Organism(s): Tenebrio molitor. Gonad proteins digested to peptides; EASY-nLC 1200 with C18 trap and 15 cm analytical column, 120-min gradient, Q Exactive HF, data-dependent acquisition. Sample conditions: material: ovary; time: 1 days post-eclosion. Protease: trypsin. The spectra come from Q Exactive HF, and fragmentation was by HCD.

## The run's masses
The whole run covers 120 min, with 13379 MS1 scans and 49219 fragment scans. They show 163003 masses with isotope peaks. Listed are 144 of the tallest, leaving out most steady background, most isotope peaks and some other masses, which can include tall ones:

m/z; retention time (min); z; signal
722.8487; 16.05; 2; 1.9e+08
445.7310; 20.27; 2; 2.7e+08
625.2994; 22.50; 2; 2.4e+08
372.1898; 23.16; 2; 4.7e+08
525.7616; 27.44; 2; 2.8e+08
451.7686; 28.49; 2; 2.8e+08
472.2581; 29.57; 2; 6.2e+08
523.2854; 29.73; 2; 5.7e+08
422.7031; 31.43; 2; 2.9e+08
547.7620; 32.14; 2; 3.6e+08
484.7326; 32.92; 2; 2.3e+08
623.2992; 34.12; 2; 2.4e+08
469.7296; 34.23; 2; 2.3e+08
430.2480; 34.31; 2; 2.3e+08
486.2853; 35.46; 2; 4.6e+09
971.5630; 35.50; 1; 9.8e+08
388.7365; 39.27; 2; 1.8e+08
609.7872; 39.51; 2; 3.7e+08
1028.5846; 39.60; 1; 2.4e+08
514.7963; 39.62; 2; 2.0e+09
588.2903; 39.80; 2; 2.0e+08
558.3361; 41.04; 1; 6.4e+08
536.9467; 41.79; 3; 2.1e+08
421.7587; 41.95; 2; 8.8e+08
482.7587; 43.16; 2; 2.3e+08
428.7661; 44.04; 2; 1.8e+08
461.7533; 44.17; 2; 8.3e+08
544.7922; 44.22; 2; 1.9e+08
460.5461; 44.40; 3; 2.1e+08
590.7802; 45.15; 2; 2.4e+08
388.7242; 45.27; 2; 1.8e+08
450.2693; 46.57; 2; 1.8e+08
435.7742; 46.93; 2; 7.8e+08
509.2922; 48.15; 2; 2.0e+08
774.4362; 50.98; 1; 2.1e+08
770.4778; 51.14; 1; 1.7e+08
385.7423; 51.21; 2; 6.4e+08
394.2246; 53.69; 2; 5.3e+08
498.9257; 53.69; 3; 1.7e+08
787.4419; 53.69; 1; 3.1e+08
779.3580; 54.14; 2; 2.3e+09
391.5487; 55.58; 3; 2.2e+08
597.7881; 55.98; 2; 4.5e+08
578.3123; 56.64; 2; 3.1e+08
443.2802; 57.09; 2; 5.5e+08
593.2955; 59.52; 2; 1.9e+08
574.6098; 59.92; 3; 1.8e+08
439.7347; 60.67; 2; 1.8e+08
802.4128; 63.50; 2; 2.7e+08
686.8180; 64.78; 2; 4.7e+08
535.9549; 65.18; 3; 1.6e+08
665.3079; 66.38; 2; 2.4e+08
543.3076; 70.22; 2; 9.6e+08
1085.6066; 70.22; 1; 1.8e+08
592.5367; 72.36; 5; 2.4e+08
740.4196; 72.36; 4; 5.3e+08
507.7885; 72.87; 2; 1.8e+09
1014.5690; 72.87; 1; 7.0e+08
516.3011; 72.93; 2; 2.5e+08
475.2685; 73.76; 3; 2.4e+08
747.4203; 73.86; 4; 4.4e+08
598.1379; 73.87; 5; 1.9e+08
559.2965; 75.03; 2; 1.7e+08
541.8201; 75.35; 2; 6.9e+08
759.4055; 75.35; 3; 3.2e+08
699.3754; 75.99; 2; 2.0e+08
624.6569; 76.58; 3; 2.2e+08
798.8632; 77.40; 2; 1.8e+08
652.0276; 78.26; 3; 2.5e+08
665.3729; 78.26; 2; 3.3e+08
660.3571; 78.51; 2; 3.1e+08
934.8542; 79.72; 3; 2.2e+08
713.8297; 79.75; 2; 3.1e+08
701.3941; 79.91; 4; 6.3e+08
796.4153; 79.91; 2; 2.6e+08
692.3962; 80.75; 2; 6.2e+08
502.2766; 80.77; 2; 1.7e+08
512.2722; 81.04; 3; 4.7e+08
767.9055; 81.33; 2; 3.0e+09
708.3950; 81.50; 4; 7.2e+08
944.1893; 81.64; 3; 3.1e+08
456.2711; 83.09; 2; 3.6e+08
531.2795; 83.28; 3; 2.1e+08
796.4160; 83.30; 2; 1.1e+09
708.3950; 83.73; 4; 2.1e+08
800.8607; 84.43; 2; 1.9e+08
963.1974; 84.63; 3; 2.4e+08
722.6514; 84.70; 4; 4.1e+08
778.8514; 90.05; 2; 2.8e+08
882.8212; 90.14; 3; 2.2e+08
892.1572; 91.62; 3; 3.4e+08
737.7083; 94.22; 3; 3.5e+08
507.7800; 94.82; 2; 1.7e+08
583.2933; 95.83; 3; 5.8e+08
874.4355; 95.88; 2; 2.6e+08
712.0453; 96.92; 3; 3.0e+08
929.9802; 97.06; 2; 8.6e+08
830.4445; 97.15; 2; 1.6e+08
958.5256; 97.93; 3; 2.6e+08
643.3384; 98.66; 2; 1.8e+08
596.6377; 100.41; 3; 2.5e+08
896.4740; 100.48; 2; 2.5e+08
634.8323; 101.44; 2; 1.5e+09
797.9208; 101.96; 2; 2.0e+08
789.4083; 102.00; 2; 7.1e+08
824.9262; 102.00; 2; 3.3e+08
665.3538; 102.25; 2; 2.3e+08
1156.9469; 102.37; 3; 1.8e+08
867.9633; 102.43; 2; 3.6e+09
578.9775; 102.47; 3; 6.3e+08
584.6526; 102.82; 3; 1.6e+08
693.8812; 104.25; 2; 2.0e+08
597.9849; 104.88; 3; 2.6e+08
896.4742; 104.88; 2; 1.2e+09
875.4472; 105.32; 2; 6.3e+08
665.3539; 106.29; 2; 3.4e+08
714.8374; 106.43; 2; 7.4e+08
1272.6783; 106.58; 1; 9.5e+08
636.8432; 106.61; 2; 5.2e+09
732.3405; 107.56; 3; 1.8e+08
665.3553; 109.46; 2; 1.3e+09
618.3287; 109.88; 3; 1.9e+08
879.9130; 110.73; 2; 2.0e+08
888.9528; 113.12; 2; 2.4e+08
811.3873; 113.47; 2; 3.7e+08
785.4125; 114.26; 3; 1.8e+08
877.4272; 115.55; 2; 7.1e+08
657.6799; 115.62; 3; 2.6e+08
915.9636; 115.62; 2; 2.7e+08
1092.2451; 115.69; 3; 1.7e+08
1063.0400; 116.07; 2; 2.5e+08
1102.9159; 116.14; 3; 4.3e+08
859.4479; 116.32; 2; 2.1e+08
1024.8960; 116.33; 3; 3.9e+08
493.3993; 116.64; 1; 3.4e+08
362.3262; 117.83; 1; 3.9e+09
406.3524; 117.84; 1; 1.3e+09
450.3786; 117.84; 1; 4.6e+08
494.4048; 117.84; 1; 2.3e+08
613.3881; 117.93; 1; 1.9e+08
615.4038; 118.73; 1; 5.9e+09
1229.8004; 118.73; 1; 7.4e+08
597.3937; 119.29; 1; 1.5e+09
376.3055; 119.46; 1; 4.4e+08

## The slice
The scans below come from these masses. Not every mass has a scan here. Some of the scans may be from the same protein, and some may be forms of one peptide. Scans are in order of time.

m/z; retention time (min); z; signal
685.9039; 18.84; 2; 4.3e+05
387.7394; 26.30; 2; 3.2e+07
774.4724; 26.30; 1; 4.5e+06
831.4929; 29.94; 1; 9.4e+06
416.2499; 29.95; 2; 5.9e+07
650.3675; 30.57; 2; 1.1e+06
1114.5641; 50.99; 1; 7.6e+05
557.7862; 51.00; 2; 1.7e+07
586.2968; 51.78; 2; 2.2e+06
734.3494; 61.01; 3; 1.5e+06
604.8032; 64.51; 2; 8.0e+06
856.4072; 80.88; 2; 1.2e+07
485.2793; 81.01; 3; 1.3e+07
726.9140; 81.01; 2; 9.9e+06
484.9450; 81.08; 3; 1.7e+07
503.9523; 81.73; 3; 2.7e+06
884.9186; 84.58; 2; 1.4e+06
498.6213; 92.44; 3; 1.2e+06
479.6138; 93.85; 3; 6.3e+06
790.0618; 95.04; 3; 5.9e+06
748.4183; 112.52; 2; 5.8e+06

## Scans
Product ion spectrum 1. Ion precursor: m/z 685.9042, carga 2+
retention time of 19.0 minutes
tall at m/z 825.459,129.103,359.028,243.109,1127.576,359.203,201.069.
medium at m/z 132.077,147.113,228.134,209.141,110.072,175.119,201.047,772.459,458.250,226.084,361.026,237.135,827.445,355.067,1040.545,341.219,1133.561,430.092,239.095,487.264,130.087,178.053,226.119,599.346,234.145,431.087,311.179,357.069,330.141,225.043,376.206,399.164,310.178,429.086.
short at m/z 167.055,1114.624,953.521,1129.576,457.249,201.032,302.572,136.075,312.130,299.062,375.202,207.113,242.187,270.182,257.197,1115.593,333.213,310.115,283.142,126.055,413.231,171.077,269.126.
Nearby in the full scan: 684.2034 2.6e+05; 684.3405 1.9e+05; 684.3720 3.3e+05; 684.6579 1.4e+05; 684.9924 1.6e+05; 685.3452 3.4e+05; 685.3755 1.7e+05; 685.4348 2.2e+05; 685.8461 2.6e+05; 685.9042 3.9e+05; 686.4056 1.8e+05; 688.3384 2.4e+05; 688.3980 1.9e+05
Plausible peptides:
1. KKLNDPQLTVSK: high, 90%
Labelled peaks:
mz,ion
147.113,y1 +K
234.145,y2 +S
333.213,y3 +V
772.459,y7
257.197,b2 +KK
599.346,b5 +LND
129.103,y1-H2O
130.087,y1-NH3
Likely interfering peptide: NQSSQPQIQPSR (2+, m/z 685.34): y1 175.119, b2 243.109, b3 330.141, y3 359.203, y4 487.264, y7 825.459, y8 953.521, y9 1040.545, y10 1127.576

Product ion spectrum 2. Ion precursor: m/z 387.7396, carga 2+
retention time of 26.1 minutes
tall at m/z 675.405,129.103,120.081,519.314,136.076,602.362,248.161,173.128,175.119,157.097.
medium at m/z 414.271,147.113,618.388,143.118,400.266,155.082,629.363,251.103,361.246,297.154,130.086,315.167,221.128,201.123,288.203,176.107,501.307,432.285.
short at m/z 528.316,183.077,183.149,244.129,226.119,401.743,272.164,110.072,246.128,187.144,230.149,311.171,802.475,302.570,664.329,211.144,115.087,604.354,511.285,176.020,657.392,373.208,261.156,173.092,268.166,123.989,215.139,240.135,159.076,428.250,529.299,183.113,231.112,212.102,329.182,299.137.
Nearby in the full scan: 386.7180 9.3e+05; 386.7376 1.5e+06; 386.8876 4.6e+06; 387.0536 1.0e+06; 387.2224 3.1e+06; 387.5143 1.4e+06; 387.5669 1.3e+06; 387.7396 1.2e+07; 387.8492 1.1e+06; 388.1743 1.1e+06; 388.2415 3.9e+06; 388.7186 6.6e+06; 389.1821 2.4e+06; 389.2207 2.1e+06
Plausible peptides:
1. VGVSALTK: very high, 99%
Labelled peaks:
mz,ion
147.113,y1 +K
248.161,y2 +T
361.246,y3 +L
432.285,y4 +A
519.314,y5 +S
618.388,y6 +V
675.405,y7 +G
157.097,b2 +VG
130.086,y1-NH3
230.149,y2-H2O
414.271,y4-H2O
501.307,y5-H2O
657.392,y7-H2O
129.103,a2
159.076,internal SA
187.144,internal LT-CO
215.139,internal LT
226.119,internal GVS-H2O
244.129,internal GVS
315.167,internal GVSA
373.208,internal SALT

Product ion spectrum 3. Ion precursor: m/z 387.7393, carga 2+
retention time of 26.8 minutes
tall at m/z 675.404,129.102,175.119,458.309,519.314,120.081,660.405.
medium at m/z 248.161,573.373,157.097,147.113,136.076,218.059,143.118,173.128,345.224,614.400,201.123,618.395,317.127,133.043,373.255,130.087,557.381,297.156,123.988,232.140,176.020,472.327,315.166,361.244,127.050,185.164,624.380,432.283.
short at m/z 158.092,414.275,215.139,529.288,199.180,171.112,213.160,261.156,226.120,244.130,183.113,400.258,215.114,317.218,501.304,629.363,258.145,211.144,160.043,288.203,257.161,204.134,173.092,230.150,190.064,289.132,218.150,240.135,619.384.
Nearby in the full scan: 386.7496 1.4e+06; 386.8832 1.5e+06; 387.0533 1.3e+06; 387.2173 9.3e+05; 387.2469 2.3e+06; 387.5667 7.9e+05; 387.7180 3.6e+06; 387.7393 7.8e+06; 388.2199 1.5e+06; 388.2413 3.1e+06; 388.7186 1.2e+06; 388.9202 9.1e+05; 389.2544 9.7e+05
The same precursor as scan 2. The peaks in common include that scan's b2, y1, y2, y3, y4, y5 and y7.
Plausible peptides:
1. VGVSALTK: very high, 99%
Labelled peaks:
mz,ion
147.113,y1 +K
248.161,y2 +T
361.244,y3 +L
432.283,y4 +A
519.314,y5 +S
675.404,y7 +GV
157.097,b2 +VG
130.087,y1-NH3
230.150,y2-H2O
414.275,y4-H2O
501.304,y5-H2O
129.102,a2
226.120,internal GVS-H2O
240.135,internal VSA-H2O
244.130,internal GVS
258.145,internal VSA
315.166,internal GVSA

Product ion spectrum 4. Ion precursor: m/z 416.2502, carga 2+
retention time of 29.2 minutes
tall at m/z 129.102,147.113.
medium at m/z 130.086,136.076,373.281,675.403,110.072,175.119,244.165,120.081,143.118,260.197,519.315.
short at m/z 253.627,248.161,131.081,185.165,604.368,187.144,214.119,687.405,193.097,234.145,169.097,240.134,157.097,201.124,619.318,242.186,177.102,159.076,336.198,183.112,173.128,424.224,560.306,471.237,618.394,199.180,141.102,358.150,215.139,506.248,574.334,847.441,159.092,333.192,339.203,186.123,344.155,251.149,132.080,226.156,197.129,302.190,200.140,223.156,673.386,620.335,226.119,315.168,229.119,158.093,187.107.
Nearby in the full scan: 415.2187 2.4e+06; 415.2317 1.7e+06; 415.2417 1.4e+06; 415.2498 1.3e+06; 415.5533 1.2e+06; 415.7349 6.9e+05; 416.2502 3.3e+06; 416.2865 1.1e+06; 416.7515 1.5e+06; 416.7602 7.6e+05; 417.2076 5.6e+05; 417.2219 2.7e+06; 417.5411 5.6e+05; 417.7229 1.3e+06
Compared with scan 2, this peptide measures about 57.02 Da heavier. The peaks in common include that scan's y1, y2, y5 and y7. Shifted by that mass: that scan's b2 to 214.119.
Plausible peptides:
1. (+57.02)-VGVSALTK: high, 90%
Labelled peaks:
mz,ion
147.113,y1 +K
248.161,y2 +T
519.315,y5 +SAL
675.403,y7 +GV
157.097,b1 +(+57.02)-V
214.119,b2 +G
130.086,y1-NH3
129.102,a1
186.123,a2
315.168,internal GVSA

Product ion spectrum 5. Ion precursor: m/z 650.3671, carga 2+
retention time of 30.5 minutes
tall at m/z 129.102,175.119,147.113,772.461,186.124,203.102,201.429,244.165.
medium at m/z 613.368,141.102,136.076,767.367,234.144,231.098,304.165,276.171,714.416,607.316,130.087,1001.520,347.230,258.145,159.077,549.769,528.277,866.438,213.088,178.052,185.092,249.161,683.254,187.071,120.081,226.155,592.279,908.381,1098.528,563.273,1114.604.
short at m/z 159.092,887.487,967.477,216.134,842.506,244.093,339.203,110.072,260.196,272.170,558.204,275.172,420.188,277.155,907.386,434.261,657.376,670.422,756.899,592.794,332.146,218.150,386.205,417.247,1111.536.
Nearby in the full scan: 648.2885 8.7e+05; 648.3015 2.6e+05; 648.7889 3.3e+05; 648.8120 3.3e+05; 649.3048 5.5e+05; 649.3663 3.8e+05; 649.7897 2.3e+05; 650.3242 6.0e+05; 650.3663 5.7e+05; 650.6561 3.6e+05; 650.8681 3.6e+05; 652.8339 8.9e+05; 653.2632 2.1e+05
Against scan 1, this peptide measures about 71.07 Da lighter. The peaks in common include that scan's y1, y2 and y7. Moved by the same mass: that scan's b2 to 186.124 (b1 here), b5 to 528.277 (b4 here).
Plausible peptides:
1. (+57.02)-KLNDPQLTVSK: moderate, 80%
2. K(+57.02)LNDPQLTVSK: very low, 10%
The fragments leave the site open.
Labelled peaks, assuming the first:
mz,ion
147.113,y1 +K
234.144,y2 +S
434.261,y4 +TV
772.461,y7 +PQL
887.487,y8 +D
1001.520,y9 +N
1114.604,y10 +L
186.124,b1 +(+57.02)-K
528.277,b4 +LND
129.102,y1-H2O
130.087,y1-NH3
216.134,y2-H2O
607.316,b5-H2O
304.165,b5-H2O++
339.203,internal PQL

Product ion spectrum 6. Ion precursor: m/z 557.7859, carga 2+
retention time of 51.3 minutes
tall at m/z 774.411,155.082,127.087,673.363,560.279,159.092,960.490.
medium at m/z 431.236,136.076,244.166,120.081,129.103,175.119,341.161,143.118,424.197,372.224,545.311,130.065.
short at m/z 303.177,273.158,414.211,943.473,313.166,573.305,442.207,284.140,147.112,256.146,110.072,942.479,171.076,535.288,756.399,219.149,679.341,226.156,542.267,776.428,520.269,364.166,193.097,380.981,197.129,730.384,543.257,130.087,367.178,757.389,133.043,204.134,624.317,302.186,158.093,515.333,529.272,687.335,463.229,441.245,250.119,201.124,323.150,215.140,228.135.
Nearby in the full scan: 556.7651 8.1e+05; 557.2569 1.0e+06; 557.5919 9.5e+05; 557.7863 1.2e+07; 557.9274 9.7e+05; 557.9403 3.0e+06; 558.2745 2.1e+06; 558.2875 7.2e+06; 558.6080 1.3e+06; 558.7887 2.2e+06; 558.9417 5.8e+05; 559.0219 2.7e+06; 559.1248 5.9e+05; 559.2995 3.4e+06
Plausible peptides:
1. GPWTIEQGAR: very high, 99%
Labelled peaks:
mz,ion
175.119,y1 +R
303.177,y3 +GA
431.236,y4 +Q
560.279,y5 +E
673.363,y6 +I
774.411,y7 +T
960.490,y8 +W
529.272,y9++ +P
155.082,b2 +GP
341.161,b3 +W
442.207,b4 +T
158.093,y1-NH3
414.211,y4-NH3
542.267,y5-H2O
543.257,y5-NH3
756.399,y7-H2O
757.389,y7-NH3
942.479,y8-H2O
520.269,y9-H2O++
323.150,b3-H2O
424.197,b4-H2O
127.087,a2
313.166,a3
197.129,internal TI-H2O
215.140,internal TI
256.146,internal PW-CO
284.140,internal PW
159.092,W immonium

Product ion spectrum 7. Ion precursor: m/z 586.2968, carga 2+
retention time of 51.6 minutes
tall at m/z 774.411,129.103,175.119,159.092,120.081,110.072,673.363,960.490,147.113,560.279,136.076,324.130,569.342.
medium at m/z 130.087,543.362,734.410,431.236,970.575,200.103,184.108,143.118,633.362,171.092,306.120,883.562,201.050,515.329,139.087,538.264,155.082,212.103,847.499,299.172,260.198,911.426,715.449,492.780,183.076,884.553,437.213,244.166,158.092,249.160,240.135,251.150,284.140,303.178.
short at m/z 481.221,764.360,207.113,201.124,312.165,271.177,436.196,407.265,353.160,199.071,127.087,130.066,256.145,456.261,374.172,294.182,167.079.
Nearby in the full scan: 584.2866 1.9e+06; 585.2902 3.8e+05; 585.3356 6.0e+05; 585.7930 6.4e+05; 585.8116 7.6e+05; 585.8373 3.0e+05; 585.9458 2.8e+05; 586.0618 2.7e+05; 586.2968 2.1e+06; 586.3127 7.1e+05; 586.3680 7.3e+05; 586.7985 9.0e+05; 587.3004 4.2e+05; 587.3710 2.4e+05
Against scan 6, this peptide measures about 57.02 Da heavier. The peaks in common include scan 6's y1, y3, y4, y5, y6, y7 and y8. Shifted by that mass: scan 6's b2 to 212.103.
Plausible peptides:
1. (+57.02)-GPWTIEQGAR: moderate, 65%
2. none of these: very low, 35%
Labelled peaks:
mz,ion
175.119,y1 +R
303.178,y3 +GA
431.236,y4 +Q
560.279,y5 +E
673.363,y6 +I
774.411,y7 +T
960.490,y8 +W
212.103,b2 +(+57.02)-GP
158.092,y1-NH3
481.221,b4-H2O
184.108,a2
159.092,W immonium

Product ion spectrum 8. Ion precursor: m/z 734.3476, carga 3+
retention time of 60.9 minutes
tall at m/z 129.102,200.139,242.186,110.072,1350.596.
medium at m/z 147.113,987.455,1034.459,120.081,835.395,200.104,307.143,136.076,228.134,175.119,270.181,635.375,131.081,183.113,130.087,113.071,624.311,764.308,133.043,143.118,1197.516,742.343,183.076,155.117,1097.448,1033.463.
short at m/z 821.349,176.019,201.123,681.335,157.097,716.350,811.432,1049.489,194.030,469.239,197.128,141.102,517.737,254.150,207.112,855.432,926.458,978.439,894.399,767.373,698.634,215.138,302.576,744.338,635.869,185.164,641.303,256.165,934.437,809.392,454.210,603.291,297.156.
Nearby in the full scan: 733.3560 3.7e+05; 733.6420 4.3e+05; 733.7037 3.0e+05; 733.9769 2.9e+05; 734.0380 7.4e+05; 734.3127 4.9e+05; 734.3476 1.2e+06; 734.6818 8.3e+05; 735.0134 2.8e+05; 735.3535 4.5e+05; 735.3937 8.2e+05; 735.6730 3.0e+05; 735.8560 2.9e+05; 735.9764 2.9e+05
Plausible peptides:
1. NISVNSVHPGYVDTDMTSHK: high, 90%
Labelled peaks:
mz,ion
147.113,y1 +K
603.291,y5
1033.463,y9
1350.596,y12 +PGY
744.338,y13++ +H
894.399,y16++ +NSV
987.455,y18++ +SV
228.134,b2 +NI
129.102,y1-H2O
130.087,y1-NH3
978.439,y18-H2O++
297.156,b3-H2O
200.139,a2
110.072,H immonium
136.076,Y immonium

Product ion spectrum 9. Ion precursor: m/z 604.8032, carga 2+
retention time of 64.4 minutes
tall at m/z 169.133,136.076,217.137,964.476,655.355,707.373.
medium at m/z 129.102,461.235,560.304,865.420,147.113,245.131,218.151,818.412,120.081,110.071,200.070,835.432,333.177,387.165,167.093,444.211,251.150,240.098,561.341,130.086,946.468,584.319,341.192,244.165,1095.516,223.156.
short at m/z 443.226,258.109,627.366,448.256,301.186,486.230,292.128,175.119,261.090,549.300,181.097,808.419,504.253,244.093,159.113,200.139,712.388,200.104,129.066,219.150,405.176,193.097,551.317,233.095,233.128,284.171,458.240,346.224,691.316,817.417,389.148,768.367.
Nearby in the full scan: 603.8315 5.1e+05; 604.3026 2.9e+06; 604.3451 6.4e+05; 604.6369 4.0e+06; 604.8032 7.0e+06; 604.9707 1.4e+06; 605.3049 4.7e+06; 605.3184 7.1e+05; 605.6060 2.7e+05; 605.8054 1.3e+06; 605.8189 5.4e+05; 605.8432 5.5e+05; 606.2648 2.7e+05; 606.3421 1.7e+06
Plausible peptides:
1. LMEQFVQDAK: very high, 99%
Labelled peaks:
mz,ion
147.113,y1 +K
218.151,y2 +A
333.177,y3 +D
461.235,y4 +Q
560.304,y5 +V
707.373,y6 +F
835.432,y7 +Q
964.476,y8 +E
1095.516,y9 +M
245.131,b2 +LM
129.102,y1-H2O
130.086,y1-NH3
200.139,y2-H2O
443.226,y4-H2O
444.211,y4-NH3
817.417,y7-H2O
818.412,y7-NH3
946.468,y8-H2O
217.137,a2
387.165,internal EQF-H2O
389.148,internal MEQ
405.176,internal EQF
120.081,F immonium

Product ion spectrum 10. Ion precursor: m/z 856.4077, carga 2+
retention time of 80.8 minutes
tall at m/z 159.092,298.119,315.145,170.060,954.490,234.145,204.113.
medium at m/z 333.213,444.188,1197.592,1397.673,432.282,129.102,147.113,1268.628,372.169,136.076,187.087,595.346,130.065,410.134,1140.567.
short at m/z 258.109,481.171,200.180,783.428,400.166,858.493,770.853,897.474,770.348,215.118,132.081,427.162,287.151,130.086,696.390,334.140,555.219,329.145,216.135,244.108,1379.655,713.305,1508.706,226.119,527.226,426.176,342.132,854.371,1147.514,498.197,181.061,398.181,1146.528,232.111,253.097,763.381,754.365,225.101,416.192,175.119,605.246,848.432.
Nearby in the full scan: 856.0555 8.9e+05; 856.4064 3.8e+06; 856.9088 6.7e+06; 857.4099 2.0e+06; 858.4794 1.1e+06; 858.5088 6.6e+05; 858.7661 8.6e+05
Plausible peptides:
1. WQEAGWGNSTYVVSK: very high, 99%
Labelled peaks:
mz,ion
147.113,y1 +K
234.145,y2 +S
333.213,y3 +V
432.282,y4 +V
595.346,y5 +Y
696.390,y6 +T
783.428,y7 +S
897.474,y8 +N
954.490,y9 +G
1140.567,y10 +W
1197.592,y11 +G
1268.628,y12 +A
1397.673,y13 +E
315.145,b2 +WQ
444.188,b3 +E
129.102,y1-H2O
130.086,y1-NH3
216.135,y2-H2O
1379.655,y13-H2O
1508.706,y14-NH3
754.365,y14-H2O++
298.119,b2-NH3
426.176,b3-H2O
427.162,b3-NH3
498.197,b4-NH3
555.219,b5-NH3
287.151,a2
416.192,a3
244.108,internal GW
258.109,internal QE
329.145,internal QEA
372.169,internal AGWG
136.076,Y immonium
159.092,W immonium

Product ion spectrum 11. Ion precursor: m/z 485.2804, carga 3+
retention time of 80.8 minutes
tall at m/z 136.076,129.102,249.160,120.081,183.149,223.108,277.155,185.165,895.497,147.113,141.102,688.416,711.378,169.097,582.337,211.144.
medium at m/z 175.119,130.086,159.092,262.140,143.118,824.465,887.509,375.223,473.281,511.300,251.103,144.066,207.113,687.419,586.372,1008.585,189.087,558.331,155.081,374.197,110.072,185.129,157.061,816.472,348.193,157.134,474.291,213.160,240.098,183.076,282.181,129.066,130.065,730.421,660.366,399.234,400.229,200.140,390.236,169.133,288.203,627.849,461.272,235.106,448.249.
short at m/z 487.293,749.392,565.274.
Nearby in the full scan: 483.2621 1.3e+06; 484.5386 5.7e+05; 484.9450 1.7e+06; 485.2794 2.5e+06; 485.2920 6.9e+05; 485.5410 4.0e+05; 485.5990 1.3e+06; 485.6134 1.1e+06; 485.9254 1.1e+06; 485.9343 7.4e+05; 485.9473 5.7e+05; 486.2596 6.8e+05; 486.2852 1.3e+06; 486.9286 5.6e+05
Plausible peptides:
1. APLYLALEAHNLK as its M+1 isotope: very high, 99%
Labelled peaks:
mz,ion
147.113,y1 +K
511.300,y4 +HNL
582.337,y5 +A
711.378,y6 +E
824.465,y7 +L
895.497,y8 +A
448.249,y8++
1008.585,y9 +L
169.097,b2 +AP
282.181,b3 +L
558.331,b5 +YL
129.102,y1-H2O
130.086,y1-NH3
141.102,a2
348.193,internal YLA
390.236,internal LYL
487.293,internal PLYL
110.072,H immonium
136.076,Y immonium

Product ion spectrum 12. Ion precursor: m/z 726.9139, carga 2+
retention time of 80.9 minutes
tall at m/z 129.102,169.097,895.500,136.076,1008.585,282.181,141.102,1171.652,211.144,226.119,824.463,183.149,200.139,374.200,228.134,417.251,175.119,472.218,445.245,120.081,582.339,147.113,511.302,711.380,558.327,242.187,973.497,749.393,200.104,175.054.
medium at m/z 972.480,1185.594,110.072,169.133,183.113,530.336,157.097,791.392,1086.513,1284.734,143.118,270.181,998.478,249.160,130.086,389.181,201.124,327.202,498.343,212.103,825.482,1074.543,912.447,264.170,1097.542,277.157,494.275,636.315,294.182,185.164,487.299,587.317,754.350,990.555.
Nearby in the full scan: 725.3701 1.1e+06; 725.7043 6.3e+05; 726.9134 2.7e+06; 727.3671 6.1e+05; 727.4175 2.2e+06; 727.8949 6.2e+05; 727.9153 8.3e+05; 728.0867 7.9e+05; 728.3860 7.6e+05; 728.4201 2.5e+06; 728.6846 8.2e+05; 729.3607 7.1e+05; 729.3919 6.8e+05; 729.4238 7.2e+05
Plausible peptides:
1. APLYLALEAHNLK: very high, 99%
Labelled peaks:
mz,ion
147.113,y1 +K
511.302,y4 +HNL
582.339,y5 +A
711.380,y6 +E
824.463,y7 +L
895.500,y8 +A
1008.585,y9 +L
1171.652,y10 +Y
1284.734,y11 +L
169.097,b2 +AP
282.181,b3 +L
445.245,b4 +Y
558.327,b5 +L
129.102,y1-H2O
130.086,y1-NH3
242.187,y2-H2O
494.275,y4-NH3
264.170,b3-H2O
141.102,a2
417.251,a4
530.336,a5
183.149,internal PL-CO
200.139,internal NL-CO
211.144,internal PL
228.134,internal NL
249.160,internal LY-CO
277.157,internal LY
110.072,H immonium
136.076,Y immonium

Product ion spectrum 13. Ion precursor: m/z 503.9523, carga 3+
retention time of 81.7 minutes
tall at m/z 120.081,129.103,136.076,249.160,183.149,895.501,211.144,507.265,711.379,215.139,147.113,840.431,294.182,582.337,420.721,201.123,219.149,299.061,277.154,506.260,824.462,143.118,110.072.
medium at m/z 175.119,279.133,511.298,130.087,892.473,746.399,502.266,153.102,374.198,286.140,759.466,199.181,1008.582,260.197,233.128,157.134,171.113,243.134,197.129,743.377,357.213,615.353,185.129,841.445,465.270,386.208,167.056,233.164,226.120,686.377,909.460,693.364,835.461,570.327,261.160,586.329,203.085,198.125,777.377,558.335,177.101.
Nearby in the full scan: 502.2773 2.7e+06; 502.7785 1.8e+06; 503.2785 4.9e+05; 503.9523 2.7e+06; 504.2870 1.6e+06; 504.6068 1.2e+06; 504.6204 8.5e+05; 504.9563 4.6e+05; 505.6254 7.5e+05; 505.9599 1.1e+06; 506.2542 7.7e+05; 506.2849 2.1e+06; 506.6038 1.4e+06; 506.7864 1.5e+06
Relative to scan 12, the neutral mass is about 57.02 Da heavier. The peaks in common include that scan's y1, y4, y5, y6, y7, y8 and y9. Shifted by that mass: that scan's b2 to 226.120, b4 to 502.266, b5 to 615.353.
Plausible peptides:
1. (+57.02)-APLYLALEAHNLK: moderate, 70%
2. none of these: very low, 30%
Labelled peaks:
mz,ion
147.113,y1 +K
260.197,y2 +L
511.298,y4 +HN
582.337,y5 +A
711.379,y6 +E
824.462,y7 +L
895.501,y8 +A
1008.582,y9 +L
586.329,y10++ +Y
226.120,b2 +(+57.02)-AP
502.266,b4 +LY
615.353,b5 +L
129.103,y1-H2O
130.087,y1-NH3
357.213,y3-NH3
693.364,y6-H2O
198.125,a2
110.072,H immonium
136.076,Y immonium

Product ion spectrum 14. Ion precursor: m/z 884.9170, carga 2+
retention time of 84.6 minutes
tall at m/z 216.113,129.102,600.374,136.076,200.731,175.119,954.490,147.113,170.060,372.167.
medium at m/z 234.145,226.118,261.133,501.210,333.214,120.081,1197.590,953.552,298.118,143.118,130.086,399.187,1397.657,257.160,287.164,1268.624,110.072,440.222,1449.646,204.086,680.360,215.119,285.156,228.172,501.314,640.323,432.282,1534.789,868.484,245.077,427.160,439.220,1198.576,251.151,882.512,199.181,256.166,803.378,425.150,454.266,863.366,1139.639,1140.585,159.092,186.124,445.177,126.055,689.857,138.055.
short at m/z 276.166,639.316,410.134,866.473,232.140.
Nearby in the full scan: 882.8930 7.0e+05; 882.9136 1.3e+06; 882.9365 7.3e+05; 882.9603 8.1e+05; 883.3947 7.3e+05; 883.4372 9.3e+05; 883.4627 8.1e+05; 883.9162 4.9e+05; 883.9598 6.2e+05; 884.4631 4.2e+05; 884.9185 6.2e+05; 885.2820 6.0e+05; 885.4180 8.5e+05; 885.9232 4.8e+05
Against scan 10, the neutral mass is about 57.02 Da heavier. Recurring here: that scan's y1, y2, y3, y4, y9, y11 and y12. Moved by the same mass: scan 10's b2 to 372.167, b3 to 501.210.
Plausible peptides:
1. (+57.02)-WQEAGWGNSTYVVSK: moderate, 75%
2. none of these: very low, 25%
Labelled peaks:
mz,ion
147.113,y1 +K
234.145,y2 +S
333.214,y3 +V
432.282,y4 +V
954.490,y9
1197.590,y11 +GW
1268.624,y12 +A
372.167,b2 +(+57.02)-WQ
501.210,b3 +E
129.102,y1-H2O
130.086,y1-NH3
216.113,a1
136.076,Y immonium
159.092,W immonium

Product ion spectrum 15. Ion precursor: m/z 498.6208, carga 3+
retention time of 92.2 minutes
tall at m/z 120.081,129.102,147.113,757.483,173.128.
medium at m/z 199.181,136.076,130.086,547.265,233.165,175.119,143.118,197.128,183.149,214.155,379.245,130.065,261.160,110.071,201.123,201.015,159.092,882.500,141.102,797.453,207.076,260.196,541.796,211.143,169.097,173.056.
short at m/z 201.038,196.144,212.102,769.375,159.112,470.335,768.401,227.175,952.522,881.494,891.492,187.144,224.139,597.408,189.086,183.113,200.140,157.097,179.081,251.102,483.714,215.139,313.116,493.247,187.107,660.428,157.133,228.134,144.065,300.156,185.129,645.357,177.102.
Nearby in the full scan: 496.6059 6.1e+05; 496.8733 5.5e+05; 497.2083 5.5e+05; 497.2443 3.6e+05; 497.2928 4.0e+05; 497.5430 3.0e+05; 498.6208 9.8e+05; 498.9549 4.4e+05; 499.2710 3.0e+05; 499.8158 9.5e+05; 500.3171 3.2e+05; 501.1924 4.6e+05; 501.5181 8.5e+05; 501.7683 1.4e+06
Plausible peptides:
1. APLFLALEAH(+57.02)NLK: low, 50%
2. APLFLALE(+57.02)AHNLK: very low, 20%
3. none of these: very low, 30%
The fragments leave the site open.
Labelled peaks, assuming the first:
mz,ion
147.113,y1 +K
260.196,y2 +L
768.401,y6
952.522,y8 +AL
169.097,b2 +AP
129.102,y1-H2O
130.086,y1-NH3
141.102,a2
110.071,H immonium
120.081,F immonium

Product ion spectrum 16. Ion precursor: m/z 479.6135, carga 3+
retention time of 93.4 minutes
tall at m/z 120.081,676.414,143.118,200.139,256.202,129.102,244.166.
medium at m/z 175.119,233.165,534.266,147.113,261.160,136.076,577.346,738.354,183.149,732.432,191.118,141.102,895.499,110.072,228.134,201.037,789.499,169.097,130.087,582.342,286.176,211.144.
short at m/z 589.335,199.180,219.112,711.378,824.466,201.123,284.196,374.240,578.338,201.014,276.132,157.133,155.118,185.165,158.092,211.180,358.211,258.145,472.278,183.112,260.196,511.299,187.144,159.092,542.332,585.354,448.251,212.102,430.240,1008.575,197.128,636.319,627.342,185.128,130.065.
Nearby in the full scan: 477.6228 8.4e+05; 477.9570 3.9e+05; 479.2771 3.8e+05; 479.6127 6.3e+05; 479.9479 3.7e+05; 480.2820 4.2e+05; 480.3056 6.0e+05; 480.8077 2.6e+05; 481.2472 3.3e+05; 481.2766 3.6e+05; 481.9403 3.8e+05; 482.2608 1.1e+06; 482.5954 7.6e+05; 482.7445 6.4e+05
Plausible peptides:
1. APLFLALEAHNLK: very high, 99%
Labelled peaks:
mz,ion
147.113,y1 +K
260.196,y2 +L
374.240,y3 +N
511.299,y4 +H
582.342,y5 +A
711.378,y6 +E
824.466,y7 +L
895.499,y8 +A
448.251,y8++
1008.575,y9 +L
169.097,b2 +AP
542.332,b5 +LFL
129.102,y1-H2O
130.087,y1-NH3
141.102,a2
358.211,internal PLF
110.072,H immonium
120.081,F immonium

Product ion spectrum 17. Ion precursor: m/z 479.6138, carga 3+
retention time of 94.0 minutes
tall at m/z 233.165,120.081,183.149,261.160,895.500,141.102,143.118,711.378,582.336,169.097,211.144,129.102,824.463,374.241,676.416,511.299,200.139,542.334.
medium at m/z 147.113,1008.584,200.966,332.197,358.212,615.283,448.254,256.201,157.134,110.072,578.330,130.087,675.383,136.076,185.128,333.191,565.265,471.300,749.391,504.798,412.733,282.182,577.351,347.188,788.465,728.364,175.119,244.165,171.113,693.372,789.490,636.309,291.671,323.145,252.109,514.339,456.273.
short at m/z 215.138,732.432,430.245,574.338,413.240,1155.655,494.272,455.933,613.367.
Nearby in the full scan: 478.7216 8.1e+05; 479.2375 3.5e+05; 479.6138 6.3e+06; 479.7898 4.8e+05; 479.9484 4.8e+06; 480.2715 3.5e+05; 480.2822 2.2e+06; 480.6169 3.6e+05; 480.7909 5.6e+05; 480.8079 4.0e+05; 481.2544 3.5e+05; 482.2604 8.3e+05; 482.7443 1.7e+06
Same precursor as scan 16. Shared peaks include scan 16's y3, y4, y5, y6, y7, y8, y8++ and y9.
Plausible peptides:
1. APLFLALEAHNLK: very high, 99%
Labelled peaks:
mz,ion
147.113,y1 +K
374.241,y3 +NL
511.299,y4 +H
582.336,y5 +A
291.671,y5++
711.378,y6 +E
824.463,y7 +L
412.733,y7++
895.500,y8 +A
448.254,y8++
1008.584,y9 +L
504.798,y9++
1155.655,y10 +F
578.330,y10++
455.933,y12+++ +PL
169.097,b2 +AP
282.182,b3 +L
542.334,b5 +FL
613.367,b6 +A
129.102,y1-H2O
130.087,y1-NH3
494.272,y4-NH3
693.372,y6-H2O
347.188,y6-H2O++
141.102,a2
514.339,a5
157.134,internal LA-CO
183.149,internal PL-CO
185.128,internal LA
211.144,internal PL
233.165,internal LF-CO
252.109,internal HN
261.160,internal LF
323.145,internal AHN
332.197,internal FLA
358.212,internal PLF
471.300,internal PLFL
110.072,H immonium
120.081,F immonium

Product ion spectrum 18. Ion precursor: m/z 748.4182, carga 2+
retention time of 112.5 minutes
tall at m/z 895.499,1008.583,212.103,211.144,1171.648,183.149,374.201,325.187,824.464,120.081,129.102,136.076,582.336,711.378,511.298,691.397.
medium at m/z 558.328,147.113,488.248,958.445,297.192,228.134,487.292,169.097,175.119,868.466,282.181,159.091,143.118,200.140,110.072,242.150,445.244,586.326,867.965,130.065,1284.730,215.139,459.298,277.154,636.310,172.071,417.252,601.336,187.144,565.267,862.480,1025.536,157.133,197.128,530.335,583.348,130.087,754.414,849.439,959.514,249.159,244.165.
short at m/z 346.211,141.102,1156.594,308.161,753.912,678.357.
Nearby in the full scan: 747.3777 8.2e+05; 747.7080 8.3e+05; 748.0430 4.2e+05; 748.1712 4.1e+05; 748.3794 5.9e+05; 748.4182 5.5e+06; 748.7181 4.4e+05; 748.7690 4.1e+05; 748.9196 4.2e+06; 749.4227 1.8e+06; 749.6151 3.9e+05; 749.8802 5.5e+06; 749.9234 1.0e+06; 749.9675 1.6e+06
Relative to scan 12, this peptide measures about 43.01 Da heavier. Shared peaks include scan 12's y4, y5, y6, y7, y8, y9, y10 and y11. Moved by the same mass: that scan's b2 to 212.103, b3 to 325.187, b4 to 488.248, b5 to 601.336.
Plausible peptides:
1. (+43.01)-APLYLALEAHNLK: moderate, 80%
2. none of these: very low, 20%
Labelled peaks:
mz,ion
147.113,y1 +K
511.298,y4 +HNL
582.336,y5 +A
711.378,y6 +E
824.464,y7 +L
895.499,y8 +A
1008.583,y9 +L
1171.648,y10 +Y
586.326,y10++
1284.730,y11 +L
691.397,y12++ +P
212.103,b2 +(+43.01)-AP
325.187,b3 +L
488.248,b4 +Y
601.336,b5 +L
129.102,y1-H2O
130.087,y1-NH3
297.192,a3
183.149,internal PL-CO
200.140,internal NL-CO
211.144,internal PL
228.134,internal NL
249.159,internal LY-CO
277.154,internal LY
487.292,internal PLYL
558.328,internal PLYLA
110.072,H immonium
136.076,Y immonium

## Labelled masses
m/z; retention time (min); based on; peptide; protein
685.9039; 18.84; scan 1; KKLNDPQLTVSK; carbonyl reductase (NADPH) (A0A8J6HKG1)
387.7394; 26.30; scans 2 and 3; VGVSALTK; carbonyl reductase (NADPH) (A0A8J6HKG1)
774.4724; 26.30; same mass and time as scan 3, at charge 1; VGVSALTK; carbonyl reductase (NADPH) (A0A8J6HKG1)
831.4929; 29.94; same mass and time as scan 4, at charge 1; (+57.02)-VGVSALTK; carbonyl reductase (NADPH) (A0A8J6HKG1)
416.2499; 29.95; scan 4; (+57.02)-VGVSALTK; carbonyl reductase (NADPH) (A0A8J6HKG1)
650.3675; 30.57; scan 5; (+57.02)-KLNDPQLTVSK (site uncertain); carbonyl reductase (NADPH) (A0A8J6HKG1)
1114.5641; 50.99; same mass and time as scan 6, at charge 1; GPWTIEQGAR; carbonyl reductase (NADPH) (A0A8J6HKG1)
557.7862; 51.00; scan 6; GPWTIEQGAR; carbonyl reductase (NADPH) (A0A8J6HKG1)
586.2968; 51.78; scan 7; (+57.02)-GPWTIEQGAR (uncertain); carbonyl reductase (NADPH) (A0A8J6HKG1), if the peptide is right
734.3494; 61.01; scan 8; NISVNSVHPGYVDTDMTSHK; carbonyl reductase (NADPH) (A0A8J6HKG1)
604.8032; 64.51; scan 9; LMEQFVQDAK; carbonyl reductase (NADPH) (A0A8J6HKG1)
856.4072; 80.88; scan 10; WQEAGWGNSTYVVSK; carbonyl reductase (NADPH) (A0A8J6HKG1)
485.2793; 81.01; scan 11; APLYLALEAHNLK as its M+1 isotope; carbonyl reductase (NADPH) (A0A8J6HKG1)
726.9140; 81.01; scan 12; APLYLALEAHNLK; carbonyl reductase (NADPH) (A0A8J6HKG1)
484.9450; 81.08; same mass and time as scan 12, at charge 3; APLYLALEAHNLK; carbonyl reductase (NADPH) (A0A8J6HKG1)
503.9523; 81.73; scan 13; (+57.02)-APLYLALEAHNLK (uncertain); carbonyl reductase (NADPH) (A0A8J6HKG1), if the peptide is right
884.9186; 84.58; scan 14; (+57.02)-WQEAGWGNSTYVVSK (uncertain); carbonyl reductase (NADPH) (A0A8J6HKG1), if the peptide is right
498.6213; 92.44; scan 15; APLFLALEAH(+57.02)NLK (uncertain); carbonyl reductase (NADPH) (A0A8J6HKG1), if the peptide is right
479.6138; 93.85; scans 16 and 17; APLFLALEAHNLK; carbonyl reductase (NADPH) (A0A8J6HKG1)
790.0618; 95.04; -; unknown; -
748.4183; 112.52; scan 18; (+43.01)-APLYLALEAHNLK (uncertain); carbonyl reductase (NADPH) (A0A8J6HKG1), if the peptide is right

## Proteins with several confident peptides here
- Scans 1, 2, 3, 4, 5, 6, 8, 9, 10, 11, 12, 16 and 17: 9 peptides of carbonyl reductase (NADPH) (GEV33_006520, A0A8J6HKG1). These scans cover residues 1550-1561, 1565-1574, 1578-1600, 1614-1656 and 2009-2021 of its 2043 residues. Scans 7, 13, 14, 15 and 18 may belong here too.